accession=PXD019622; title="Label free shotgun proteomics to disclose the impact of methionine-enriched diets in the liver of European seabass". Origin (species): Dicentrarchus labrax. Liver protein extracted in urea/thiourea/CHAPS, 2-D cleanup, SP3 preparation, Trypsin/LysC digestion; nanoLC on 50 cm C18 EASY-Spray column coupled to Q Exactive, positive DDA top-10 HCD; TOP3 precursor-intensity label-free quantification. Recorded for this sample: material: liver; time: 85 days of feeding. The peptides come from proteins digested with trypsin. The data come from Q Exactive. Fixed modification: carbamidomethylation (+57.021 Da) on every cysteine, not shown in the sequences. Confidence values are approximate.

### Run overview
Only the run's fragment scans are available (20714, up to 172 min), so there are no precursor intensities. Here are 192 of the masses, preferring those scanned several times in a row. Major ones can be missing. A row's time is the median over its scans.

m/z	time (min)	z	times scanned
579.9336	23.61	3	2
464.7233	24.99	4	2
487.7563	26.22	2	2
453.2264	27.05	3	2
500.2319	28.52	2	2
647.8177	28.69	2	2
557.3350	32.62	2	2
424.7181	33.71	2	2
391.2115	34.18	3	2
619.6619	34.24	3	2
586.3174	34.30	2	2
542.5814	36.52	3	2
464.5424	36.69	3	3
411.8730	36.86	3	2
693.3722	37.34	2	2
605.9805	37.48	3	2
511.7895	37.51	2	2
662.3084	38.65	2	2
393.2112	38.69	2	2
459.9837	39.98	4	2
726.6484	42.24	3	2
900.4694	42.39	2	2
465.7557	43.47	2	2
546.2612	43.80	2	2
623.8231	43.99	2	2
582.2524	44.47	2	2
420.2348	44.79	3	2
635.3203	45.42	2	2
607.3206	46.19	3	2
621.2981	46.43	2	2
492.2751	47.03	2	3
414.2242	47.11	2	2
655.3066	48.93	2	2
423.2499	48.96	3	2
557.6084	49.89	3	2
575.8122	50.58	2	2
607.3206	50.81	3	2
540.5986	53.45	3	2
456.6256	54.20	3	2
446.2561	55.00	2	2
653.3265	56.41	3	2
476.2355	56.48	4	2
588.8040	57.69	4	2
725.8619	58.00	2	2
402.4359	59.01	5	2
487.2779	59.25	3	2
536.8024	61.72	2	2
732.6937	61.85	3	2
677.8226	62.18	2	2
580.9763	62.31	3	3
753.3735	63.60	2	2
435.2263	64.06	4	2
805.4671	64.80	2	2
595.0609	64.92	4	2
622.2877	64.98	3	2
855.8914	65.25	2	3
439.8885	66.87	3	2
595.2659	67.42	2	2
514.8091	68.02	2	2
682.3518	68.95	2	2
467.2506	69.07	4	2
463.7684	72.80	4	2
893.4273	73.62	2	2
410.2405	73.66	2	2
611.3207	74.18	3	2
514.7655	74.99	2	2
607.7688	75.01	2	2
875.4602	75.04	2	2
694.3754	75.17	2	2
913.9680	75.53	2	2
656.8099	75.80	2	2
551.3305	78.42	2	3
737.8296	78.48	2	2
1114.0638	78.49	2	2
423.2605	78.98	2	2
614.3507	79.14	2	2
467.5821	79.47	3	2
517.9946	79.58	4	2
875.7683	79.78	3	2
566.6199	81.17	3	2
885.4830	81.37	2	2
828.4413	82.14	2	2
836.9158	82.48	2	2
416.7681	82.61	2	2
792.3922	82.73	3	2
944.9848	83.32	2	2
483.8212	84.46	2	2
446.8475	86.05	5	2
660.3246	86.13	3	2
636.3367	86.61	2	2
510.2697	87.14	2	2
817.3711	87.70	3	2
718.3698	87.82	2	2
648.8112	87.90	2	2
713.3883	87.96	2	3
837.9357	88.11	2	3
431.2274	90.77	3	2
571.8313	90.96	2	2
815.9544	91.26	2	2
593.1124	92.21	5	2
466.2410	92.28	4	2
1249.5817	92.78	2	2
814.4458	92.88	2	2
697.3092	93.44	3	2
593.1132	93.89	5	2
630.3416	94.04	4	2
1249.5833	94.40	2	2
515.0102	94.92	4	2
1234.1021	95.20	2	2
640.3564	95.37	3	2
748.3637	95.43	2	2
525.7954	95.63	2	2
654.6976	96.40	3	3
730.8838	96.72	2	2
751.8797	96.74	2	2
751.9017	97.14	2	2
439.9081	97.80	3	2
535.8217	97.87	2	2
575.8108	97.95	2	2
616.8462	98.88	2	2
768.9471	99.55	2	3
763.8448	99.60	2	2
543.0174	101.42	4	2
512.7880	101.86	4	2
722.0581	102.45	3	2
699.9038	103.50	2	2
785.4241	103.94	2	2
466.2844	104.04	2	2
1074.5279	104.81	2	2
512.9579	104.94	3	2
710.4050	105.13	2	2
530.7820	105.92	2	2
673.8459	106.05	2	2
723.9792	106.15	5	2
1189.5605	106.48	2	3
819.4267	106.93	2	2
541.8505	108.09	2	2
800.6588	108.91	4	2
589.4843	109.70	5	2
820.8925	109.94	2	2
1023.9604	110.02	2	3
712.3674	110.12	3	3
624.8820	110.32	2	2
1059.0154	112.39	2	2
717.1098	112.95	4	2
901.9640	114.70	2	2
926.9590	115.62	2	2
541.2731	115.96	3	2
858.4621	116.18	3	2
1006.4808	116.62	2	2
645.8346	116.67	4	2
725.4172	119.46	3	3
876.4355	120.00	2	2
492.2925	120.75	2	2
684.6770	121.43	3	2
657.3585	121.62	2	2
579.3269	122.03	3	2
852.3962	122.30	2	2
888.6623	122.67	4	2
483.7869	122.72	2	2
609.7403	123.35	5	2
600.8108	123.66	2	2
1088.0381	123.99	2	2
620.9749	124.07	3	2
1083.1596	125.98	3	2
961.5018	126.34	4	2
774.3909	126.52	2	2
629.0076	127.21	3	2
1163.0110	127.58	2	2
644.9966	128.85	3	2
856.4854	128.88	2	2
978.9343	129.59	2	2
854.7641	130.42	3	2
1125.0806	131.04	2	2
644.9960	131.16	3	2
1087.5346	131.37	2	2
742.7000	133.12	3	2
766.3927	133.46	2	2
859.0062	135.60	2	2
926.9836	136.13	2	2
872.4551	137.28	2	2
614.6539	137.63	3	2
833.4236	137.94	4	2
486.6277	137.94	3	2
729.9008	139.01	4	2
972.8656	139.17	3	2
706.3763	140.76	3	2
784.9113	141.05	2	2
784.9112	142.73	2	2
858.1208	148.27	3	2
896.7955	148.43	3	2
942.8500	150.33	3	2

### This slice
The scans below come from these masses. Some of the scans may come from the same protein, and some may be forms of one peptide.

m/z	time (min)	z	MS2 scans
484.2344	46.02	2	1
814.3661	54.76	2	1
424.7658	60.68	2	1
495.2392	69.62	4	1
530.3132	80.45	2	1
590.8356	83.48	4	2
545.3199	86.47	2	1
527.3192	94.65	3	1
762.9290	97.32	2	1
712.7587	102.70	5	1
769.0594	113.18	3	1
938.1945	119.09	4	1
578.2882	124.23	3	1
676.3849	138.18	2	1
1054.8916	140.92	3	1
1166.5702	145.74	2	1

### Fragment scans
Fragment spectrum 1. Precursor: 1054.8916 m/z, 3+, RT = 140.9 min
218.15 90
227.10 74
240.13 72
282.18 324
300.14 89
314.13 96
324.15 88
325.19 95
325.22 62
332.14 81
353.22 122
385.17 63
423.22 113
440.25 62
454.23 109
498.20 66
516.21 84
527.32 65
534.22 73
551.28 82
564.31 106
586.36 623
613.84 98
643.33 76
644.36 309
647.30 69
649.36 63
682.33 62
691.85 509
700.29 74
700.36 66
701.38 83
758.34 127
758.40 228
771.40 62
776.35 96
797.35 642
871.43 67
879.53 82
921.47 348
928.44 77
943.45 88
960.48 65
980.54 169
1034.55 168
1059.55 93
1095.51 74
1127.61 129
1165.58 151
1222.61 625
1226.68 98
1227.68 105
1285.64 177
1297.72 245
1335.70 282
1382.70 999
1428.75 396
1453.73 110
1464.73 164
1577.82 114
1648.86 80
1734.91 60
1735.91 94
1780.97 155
Assigned peaks:
y2: 218.15
internal PE: 227.10
internal PAL: 282.18
internal AMP: 300.14
internal PPE: 324.15
internal PNL: 325.19
internal PALA: 353.22
internal PPEV: 423.22
internal PSLAA: 440.25
internal PNLE: 454.23
b5: 527.32
internal PPEVQ: 551.28
b10^2: 564.31
y6: 586.36
b11^2: 613.84
y12^2: 643.33
b12^2: 649.36
internal PPEVQM: 682.33
y13^2: 691.85
internal PEVQMD: 700.29
internal PNLEFV: 700.36
y7: 701.38
y9-NH3: 943.45
y9: 960.48
b9: 980.54
y10: 1059.55
b10: 1127.61
b11: 1226.68
b11 isotope: 1227.68
y12: 1285.64
b12: 1297.72
y13: 1382.70
b13: 1428.75
y14: 1453.73
b28-NH3^2: 1464.73
y17: 1734.91
y17 isotope: 1735.91
b17: 1780.97
Best hit: KLIGDPNLEFVAMPALAPPEVQMDPSLAAK, probability 90%
From: GTP-binding nuclear protein Ran (ran, A0A8C4GWR3)

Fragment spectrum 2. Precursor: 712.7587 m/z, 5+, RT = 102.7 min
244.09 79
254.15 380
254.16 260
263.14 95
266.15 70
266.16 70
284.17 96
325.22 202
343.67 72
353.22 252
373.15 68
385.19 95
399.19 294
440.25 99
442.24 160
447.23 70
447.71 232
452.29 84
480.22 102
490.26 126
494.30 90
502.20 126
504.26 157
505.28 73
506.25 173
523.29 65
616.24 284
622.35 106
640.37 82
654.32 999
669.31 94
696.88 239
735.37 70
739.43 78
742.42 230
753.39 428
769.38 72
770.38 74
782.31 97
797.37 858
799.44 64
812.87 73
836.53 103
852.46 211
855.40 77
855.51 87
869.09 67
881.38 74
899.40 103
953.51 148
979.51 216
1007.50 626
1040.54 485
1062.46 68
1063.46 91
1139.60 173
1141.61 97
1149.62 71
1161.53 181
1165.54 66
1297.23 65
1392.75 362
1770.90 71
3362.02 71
Assigned peaks: no ion series assigned
Best hit: no peptide assigned

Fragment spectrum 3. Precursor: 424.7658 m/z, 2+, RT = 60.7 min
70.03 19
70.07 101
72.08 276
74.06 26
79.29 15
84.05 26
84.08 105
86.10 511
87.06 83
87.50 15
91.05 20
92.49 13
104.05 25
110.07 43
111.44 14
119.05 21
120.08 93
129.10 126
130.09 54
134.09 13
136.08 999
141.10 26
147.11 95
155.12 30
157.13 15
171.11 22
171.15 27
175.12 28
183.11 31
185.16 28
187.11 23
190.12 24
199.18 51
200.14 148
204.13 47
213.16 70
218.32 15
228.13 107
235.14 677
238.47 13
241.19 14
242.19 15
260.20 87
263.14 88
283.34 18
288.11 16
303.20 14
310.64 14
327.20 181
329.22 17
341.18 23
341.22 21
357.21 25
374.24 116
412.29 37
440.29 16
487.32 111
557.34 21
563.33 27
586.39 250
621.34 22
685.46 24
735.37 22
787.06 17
Assigned peaks:
immonium V: 72.08
immonium K-NH3: 84.08
immonium L/I: 86.10
immonium N: 87.06
y1-H2O: 129.10
y1-NH3: 130.09
immonium Y: 136.08
y1: 147.11
internal VL-CO: 185.16
internal LN-CO: 200.14
internal VL: 213.16
internal LN: 228.13
a2: 235.14
y2-H2O: 242.19
y2: 260.20
b2: 263.14
internal VLN: 327.20
internal LNI: 341.22
y3-NH3: 357.21
y3: 374.24
internal VLNI: 440.29
y4: 487.32
y5: 586.39
y6: 685.46
Best hit: YVVLNIK, probability 99%
From: AIG1-type G domain-containing protein (LOC127360791, A0A8P4KGC2)

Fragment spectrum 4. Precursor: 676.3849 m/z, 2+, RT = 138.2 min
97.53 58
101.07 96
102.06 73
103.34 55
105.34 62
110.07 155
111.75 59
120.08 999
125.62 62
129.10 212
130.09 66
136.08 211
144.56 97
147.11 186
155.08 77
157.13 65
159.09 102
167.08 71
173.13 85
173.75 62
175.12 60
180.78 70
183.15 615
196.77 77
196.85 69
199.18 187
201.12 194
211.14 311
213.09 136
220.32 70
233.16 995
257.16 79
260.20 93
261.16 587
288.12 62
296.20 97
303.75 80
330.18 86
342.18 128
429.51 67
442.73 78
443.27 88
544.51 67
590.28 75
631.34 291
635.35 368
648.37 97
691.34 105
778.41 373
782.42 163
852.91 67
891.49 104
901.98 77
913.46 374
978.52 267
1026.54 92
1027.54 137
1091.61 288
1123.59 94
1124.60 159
Assigned peaks:
immonium Q: 101.07
immonium F: 120.08
y1-H2O: 129.10
y1-NH3: 130.09
y1: 147.11
internal LS-CO: 173.13
internal LS: 201.12
a2: 233.16
y2: 260.20
b2: 261.16
b4-H2O: 443.27
y6: 631.34
y7: 778.41
y8: 891.49
y9: 978.52
y10: 1091.61
Best hit: FILSLFGQDALK, probability 99%
From: AIG1-type G domain-containing protein (LOC127360791, A0A8P4KGC2)

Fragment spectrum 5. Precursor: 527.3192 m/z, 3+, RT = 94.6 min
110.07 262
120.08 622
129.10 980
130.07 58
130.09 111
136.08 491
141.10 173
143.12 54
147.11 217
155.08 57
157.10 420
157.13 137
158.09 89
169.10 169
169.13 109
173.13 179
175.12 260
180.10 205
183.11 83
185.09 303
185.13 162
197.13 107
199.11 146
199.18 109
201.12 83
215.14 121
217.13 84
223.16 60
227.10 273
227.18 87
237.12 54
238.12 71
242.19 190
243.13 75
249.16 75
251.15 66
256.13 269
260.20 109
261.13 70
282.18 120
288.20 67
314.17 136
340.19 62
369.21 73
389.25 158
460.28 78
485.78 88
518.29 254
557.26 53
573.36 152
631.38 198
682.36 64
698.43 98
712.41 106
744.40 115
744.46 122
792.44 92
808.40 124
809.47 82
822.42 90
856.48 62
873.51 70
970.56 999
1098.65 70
Assigned peaks:
a2: 157.10
y1-NH3: 158.09
y1: 175.12
b2: 185.09
b3-H2O: 238.12
b3: 256.13
internal PAL: 282.18
y2: 288.20
internal PEL: 340.19
b4: 369.21
y3: 389.25
y8^2: 485.78
y4: 518.29
y5: 631.38
y12^2: 698.43
y6: 744.46
y7-NH3: 856.48
y7: 873.51
y8: 970.56
y9: 1098.65
Best hit: SPALLKPELLETIR, probability 99%
From: UBX domain-containing protein 6 (ubxn6, A0A8C4NQH9)

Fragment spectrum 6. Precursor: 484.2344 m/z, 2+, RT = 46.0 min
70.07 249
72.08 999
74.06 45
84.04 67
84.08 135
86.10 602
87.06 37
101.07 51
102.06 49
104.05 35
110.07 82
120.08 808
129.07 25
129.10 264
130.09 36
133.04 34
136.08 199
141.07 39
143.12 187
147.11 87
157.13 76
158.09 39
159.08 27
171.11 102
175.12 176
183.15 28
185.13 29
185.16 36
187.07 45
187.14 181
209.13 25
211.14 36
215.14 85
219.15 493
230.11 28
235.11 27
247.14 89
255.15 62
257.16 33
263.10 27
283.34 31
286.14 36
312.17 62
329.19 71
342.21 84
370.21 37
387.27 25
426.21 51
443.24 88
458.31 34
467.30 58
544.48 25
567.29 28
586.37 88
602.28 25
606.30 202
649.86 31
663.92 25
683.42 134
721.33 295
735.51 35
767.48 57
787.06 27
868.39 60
Assigned peaks:
immonium P: 70.07
immonium V: 72.08
immonium N: 87.06
immonium F: 120.08
immonium Y: 136.08
y1-NH3: 158.09
y1: 175.12
a2: 219.15
internal FD-CO: 235.11
b2: 247.14
y2-NH3: 255.15
internal FD: 263.10
y3-NH3: 312.17
y3: 329.19
y4-NH3: 426.21
y4: 443.24
y5: 606.30
y6: 721.33
y7: 868.39
Best hit: VFDYNGPR, probability 99%
From: Protein disulfide-isomerase A4 (PDIA4, E6ZII6)

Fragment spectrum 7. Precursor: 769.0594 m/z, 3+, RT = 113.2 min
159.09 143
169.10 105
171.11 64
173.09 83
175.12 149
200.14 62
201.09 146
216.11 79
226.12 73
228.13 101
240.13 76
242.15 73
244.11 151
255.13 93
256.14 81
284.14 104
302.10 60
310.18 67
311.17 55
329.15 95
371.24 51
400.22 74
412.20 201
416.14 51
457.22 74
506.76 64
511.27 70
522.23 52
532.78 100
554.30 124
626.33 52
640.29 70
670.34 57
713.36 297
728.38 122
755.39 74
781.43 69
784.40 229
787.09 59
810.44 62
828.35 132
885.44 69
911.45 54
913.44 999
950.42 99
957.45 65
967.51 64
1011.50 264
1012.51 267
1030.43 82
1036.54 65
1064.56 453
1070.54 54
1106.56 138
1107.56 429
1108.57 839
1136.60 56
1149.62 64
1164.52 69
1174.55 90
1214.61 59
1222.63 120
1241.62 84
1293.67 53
Assigned peaks:
immonium W: 159.09
internal DDA: 302.10
y2: 310.18
internal VGGD: 329.15
internal PWQ: 412.20
b9^2: 457.22
b10^2: 506.76
internal PWQV: 511.27
y8^2: 532.78
y4: 554.30
b7: 713.36
internal PWQVML: 755.39
y6: 781.43
b8: 784.40
a9: 885.44
b9: 913.44
y7: 967.51
b10: 1012.51
y8: 1064.56
y10: 1222.63
b13: 1241.62
y11: 1293.67
Best hit: RIVGGDDAEVASAPWQVMLYK, probability 99%
From: Prothrombin (f2, A0A8C4GZK5)

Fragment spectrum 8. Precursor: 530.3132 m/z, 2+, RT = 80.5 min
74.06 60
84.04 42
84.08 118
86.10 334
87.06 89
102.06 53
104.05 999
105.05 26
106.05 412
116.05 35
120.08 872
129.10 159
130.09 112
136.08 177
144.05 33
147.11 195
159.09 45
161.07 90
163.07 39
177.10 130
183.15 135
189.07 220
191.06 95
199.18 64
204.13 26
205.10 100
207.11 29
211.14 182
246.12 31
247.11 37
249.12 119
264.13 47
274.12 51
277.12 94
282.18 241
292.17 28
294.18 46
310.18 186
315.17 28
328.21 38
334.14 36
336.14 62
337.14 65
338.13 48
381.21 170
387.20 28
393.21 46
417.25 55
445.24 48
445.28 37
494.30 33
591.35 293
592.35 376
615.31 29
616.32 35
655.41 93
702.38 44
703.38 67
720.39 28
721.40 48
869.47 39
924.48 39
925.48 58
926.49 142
Assigned peaks:
immonium Q-NH3: 84.04
immonium K-NH3: 84.08
immonium L/I: 86.10
y1-H2O: 129.10
y1-NH3: 130.09
immonium Y: 136.08
y1: 147.11
y2: 204.13
a2: 264.13
b2-H2O: 274.12
y3-NH3: 315.17
y6^2: 328.21
b3-H2O: 387.20
y4: 445.28
y6: 655.41
Best hit: QYLPLLQGK, probability 99%
From: ornithine carbamoyltransferase (A0A8P4GFH9)

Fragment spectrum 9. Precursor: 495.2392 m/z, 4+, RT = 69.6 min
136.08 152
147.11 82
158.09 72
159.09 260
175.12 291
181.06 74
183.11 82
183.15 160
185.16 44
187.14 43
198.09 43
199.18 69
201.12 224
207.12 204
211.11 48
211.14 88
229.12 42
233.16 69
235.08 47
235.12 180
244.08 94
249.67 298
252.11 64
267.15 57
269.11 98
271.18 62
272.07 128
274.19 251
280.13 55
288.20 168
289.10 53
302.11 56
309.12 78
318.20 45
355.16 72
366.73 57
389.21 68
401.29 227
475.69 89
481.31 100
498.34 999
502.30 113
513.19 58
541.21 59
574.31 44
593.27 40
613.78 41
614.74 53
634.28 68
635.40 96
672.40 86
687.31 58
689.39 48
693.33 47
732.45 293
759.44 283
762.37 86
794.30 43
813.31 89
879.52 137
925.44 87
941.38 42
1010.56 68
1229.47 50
Assigned peaks:
y1-NH3: 158.09
immonium W: 159.09
y1: 175.12
internal PI-CO: 183.15
internal PH-CO: 207.12
internal PI: 211.14
internal PH: 235.12
y4^2: 249.67
internal NH: 252.11
internal HM: 269.11
y2-NH3: 271.18
b2-NH3: 272.07
y2: 288.20
b2: 289.10
y5^2: 318.20
y6^2: 366.73
y3: 401.29
b7-H2O^2: 475.69
y4-NH3: 481.31
y4: 498.34
b4-H2O: 513.19
b8-H2O^2: 541.21
y9^2: 574.31
b9-H2O^2: 614.74
y5: 635.40
y6: 732.45
b6-H2O: 813.31
y7: 879.52
y14^2: 925.44
y8: 1010.56
Best hit: QCQNWNHMFPHPIIR, probability 99%
From: Prothrombin (f2, A0A8C4GZK5)

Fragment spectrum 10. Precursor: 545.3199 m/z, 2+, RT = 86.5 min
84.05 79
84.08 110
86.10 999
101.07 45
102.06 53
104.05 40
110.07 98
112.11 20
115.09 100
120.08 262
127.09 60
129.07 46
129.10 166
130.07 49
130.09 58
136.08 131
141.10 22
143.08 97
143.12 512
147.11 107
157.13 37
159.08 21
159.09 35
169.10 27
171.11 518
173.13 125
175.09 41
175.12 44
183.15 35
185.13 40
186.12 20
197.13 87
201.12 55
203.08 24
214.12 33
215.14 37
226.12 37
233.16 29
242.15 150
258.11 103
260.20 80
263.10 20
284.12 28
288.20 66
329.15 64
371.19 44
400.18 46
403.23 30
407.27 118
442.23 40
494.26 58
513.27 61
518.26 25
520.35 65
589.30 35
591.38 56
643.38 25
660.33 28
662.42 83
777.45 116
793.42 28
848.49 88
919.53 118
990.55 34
Assigned peaks:
immonium K-NH3: 84.08
immonium L/I: 86.10
internal AA-CO: 115.09
immonium F: 120.08
y1-H2O: 129.10
y1-NH3: 130.09
internal AA: 143.08
a2: 143.12
y1: 147.11
internal AL-CO: 157.13
b2: 171.11
internal AL: 185.13
internal AAA: 214.12
b3: 242.15
internal AAD: 258.11
y2: 260.20
internal AAAD: 329.15
internal DAAL: 371.19
internal AALF: 403.23
y3: 407.27
y4: 520.35
y5: 591.38
y6: 662.42
y7: 777.45
y8: 848.49
y9: 919.53
y10: 990.55
Best hit: VAAADAALFLK, probability 99%
From: Epidermal growth factor receptor pathway substrate 15 (A0A8C4IVS3)

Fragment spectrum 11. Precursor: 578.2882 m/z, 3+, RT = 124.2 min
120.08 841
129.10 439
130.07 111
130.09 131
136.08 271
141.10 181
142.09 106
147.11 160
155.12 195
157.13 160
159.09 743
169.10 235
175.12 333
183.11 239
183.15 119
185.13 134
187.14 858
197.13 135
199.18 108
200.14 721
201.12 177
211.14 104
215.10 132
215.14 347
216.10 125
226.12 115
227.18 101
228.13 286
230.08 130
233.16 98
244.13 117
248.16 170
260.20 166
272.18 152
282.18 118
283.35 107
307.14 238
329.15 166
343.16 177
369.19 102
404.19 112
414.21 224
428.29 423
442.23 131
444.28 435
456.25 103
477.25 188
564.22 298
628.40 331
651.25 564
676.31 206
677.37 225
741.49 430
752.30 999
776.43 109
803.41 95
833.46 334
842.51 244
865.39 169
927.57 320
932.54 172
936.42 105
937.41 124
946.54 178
Assigned peaks:
y1: 175.12
b2: 215.10
b3: 329.15
y3: 404.19
b4: 442.23
y4: 564.22
y5: 651.25
y6: 752.30
y7: 865.39
y8: 936.42
Best hit: VDNILIEAITSCNDR, probability 99%
From: Heterochromatin protein 1-binding protein 3 (A0A8C4NHR9)

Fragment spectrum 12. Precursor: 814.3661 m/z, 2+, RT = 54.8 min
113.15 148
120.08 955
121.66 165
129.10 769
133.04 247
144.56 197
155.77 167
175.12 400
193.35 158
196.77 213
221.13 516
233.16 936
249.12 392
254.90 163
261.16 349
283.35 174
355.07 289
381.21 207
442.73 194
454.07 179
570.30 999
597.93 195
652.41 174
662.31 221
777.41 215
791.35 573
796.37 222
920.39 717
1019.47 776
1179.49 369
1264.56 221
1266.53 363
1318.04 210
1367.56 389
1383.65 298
Assigned peaks:
immonium F: 120.08
immonium C(cam): 133.04
y1: 175.12
a2: 233.16
b2: 261.16
y5: 662.31
y6: 791.35
y7: 920.39
y8: 1019.47
y9: 1179.49
y10: 1266.53
y11: 1367.56
Best hit: FLTSCVEETEEQR, probability 99%
From: Rab proteins geranylgeranyltransferase component A (chm, A0A8P4KPF9)

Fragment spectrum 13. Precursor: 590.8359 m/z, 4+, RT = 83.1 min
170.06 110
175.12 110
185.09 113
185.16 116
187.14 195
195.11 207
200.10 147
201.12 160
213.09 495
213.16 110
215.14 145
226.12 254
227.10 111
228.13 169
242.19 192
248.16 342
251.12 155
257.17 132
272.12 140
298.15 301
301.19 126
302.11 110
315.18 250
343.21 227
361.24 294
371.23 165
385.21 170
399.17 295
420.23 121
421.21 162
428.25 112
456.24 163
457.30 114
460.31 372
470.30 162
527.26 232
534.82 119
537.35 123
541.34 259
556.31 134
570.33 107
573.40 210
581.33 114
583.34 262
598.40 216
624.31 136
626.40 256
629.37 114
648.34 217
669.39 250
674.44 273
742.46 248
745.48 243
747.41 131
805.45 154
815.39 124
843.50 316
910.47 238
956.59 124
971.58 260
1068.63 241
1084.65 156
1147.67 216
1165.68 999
Assigned peaks:
b2: 242.19
y2: 248.16
y3: 361.24
b3: 371.23
internal PDW: 399.17
internal PPPE: 421.21
internal KEVA: 428.25
y4: 460.31
b4: 470.30
internal PDWK: 527.26
y10^2: 534.82
b5: 541.34
y5: 573.40
y11^2: 583.34
internal PDWKP: 624.31
b6: 669.39
y6: 674.44
y7: 745.48
y9: 971.58
y10: 1068.63
y11-H2O: 1147.67
y11: 1165.68
Best hit: IKEVAQPDWKPPPEATLVLTK, probability 99%
From: Protein disulfide-isomerase A4 (PDIA4, E6ZII6)

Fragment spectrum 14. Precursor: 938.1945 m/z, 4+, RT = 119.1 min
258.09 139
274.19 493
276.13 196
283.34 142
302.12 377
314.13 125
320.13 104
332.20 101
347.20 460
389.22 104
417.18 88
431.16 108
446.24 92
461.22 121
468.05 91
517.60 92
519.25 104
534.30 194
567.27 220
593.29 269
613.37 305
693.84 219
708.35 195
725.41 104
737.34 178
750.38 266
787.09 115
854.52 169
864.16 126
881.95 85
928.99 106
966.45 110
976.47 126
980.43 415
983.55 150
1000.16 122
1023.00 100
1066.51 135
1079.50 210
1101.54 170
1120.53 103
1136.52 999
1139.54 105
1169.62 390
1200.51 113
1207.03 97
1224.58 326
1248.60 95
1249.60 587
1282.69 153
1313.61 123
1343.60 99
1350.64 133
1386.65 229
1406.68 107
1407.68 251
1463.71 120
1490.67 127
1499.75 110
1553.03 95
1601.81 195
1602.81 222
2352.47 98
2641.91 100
Assigned peaks:
internal GFA: 276.13
b3-H2O: 302.12
b3: 320.13
internal FAL: 332.20
y3: 347.20
internal GFAL: 389.22
b4-H2O: 431.16
y13^2: 693.84
y7: 737.34
y14^2: 750.38
y9: 980.43
y10: 1079.50
y11: 1136.52
y22^2: 1224.58
y12: 1249.60
y13: 1386.65
y26^2: 1406.68
y14: 1499.75
Best hit: MSTETGFALLGGHPCFLTSQDIHLGVNESSTDTAR, probability 90%
From: ornithine carbamoyltransferase (A0A8P4GFH9)

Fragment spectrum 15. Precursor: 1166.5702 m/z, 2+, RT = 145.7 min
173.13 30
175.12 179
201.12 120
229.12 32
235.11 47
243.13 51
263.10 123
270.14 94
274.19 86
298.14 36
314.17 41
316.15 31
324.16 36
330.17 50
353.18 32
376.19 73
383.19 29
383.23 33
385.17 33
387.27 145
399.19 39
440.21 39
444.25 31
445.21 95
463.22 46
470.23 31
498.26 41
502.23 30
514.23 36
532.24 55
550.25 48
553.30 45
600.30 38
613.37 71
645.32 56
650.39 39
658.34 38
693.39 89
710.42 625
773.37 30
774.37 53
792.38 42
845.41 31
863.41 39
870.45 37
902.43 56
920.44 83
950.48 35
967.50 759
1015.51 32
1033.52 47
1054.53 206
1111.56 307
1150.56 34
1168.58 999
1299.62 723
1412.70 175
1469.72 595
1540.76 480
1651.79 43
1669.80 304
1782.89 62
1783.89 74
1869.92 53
Assigned peaks:
internal LS-CO: 173.13
y1: 175.12
internal LS: 201.12
internal DL: 229.12
a2: 235.11
internal LE: 243.13
b2: 263.10
y2: 274.19
internal DLS-H2O: 298.14
internal LEA: 314.17
internal DLS: 316.15
internal PPE: 324.16
internal SLE: 330.17
b3: 376.19
y3: 387.27
b4-H2O: 445.21
b4: 463.22
b5-H2O: 532.24
b5: 550.25
y5: 613.37
b6-H2O: 645.32
y6-NH3: 693.39
y6: 710.42
b7-H2O: 774.37
b7: 792.38
b8-H2O: 845.41
b8: 863.41
y7: 870.45
b9-H2O: 902.43
b9: 920.44
y8-NH3: 950.48
y8: 967.50
b10-H2O: 1015.51
b10: 1033.52
y9: 1054.53
y10: 1111.56
y11-H2O: 1150.56
y11: 1168.58
y12: 1299.62
y13: 1412.70
y14: 1469.72
y15: 1540.76
y16-H2O: 1651.79
y16: 1669.80
y17: 1782.89
y17 isotope: 1783.89
y18: 1869.92
Best hit: FDLSSLEAGLMGGSPCPPEIVR, probability 99%
From: Medium-chain acyl-CoA ligase ACSF2, mitochondrial (LOC127356503, A0A8C4HW17)

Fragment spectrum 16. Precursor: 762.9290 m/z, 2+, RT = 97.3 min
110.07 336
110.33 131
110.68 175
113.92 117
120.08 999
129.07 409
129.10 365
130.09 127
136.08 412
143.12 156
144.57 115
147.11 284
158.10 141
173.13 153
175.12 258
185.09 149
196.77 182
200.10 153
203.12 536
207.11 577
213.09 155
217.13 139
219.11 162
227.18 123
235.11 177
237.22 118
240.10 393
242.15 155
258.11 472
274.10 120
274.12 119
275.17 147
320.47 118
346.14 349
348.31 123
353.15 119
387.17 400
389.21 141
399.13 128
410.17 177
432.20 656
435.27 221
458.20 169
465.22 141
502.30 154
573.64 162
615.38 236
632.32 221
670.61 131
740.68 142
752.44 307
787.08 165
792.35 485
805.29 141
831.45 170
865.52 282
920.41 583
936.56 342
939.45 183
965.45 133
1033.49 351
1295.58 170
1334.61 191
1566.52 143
Assigned peaks:
immonium H: 110.07
immonium F: 120.08
y1-H2O: 129.10
y1-NH3: 130.09
y1: 147.11
b2-H2O: 240.10
b2: 258.11
y2: 275.17
b3-H2O: 387.17
y3: 389.21
internal LALH: 435.27
b4-H2O: 458.20
y4: 502.30
y5: 615.38
y6: 752.44
y7: 865.52
y8: 936.56
Best hit: EQFALALHLINQK, probability 99%
From: Epidermal growth factor receptor pathway substrate 15 (A0A8C4IVS3)

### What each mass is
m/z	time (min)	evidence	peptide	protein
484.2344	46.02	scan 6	VFDYNGPR	PDIA4
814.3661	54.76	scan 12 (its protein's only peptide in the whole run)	FLTSCVEETEEQR	chm (rests on one peptide)
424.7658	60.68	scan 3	YVVLNIK	AIG1-type G domain-containing protein (A0A8P4KGC2)
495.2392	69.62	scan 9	QCQNWNHMFPHPIIR	Prothrombin (A0A8C4GZK5)
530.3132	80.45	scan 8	QYLPLLQGK	ornithine carbamoyltransferase (A0A8P4GFH9)
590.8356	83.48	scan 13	IKEVAQPDWKPPPEATLVLTK	PDIA4
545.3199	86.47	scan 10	VAAADAALFLK	Epidermal growth factor receptor pathway substrate 15 (A0A8C4IVS3)
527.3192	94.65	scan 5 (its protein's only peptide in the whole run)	SPALLKPELLETIR	ubxn6 (rests on one peptide)
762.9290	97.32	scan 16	EQFALALHLINQK	Epidermal growth factor receptor pathway substrate 15 (A0A8C4IVS3)
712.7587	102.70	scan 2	unlabelled	-
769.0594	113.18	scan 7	RIVGGDDAEVASAPWQVMLYK	Prothrombin (A0A8C4GZK5)
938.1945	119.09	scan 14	MSTETGFALLGGHPCFLTSQDIHLGVNESSTDTAR	ornithine carbamoyltransferase (A0A8P4GFH9)
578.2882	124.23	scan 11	VDNILIEAITSCNDR	Heterochromatin protein 1-binding protein 3 (A0A8C4NHR9)
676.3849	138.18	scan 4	FILSLFGQDALK	AIG1-type G domain-containing protein (A0A8P4KGC2)
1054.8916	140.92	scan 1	KLIGDPNLEFVAMPALAPPEVQMDPSLAAK	ran
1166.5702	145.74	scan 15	FDLSSLEAGLMGGSPCPPEIVR	Medium-chain acyl-CoA ligase ACSF2, mitochondrial (A0A8C4HW17)

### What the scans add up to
- Scans 3 and 4: 2 peptides of AIG1-type G domain-containing protein (LOC127360791, A0A8P4KGC2). These scans cover residues 371-382 and 603-609 of its 1527 residues.
- Scans 6 and 13: 2 peptides of Protein disulfide-isomerase A4 (PDIA4, E6ZII6). These scans cover residues 162-182 and 261-268 of its 643 residues.
- Scans 7 and 9: 2 peptides of Prothrombin (f2, A0A8C4GZK5). These scans cover residues 132-146 and 357-377 of its 619 residues.
- Scans 8 and 14: 2 peptides of ornithine carbamoyltransferase (A0A8P4GFH9). These scans cover residues 46-54 and 69-103 of its 328 residues.
- Scans 10 and 16: 2 peptides of Epidermal growth factor receptor pathway substrate 15 (A0A8C4IVS3). These scans cover residues 32-42 and 314-326 of its 1034 residues.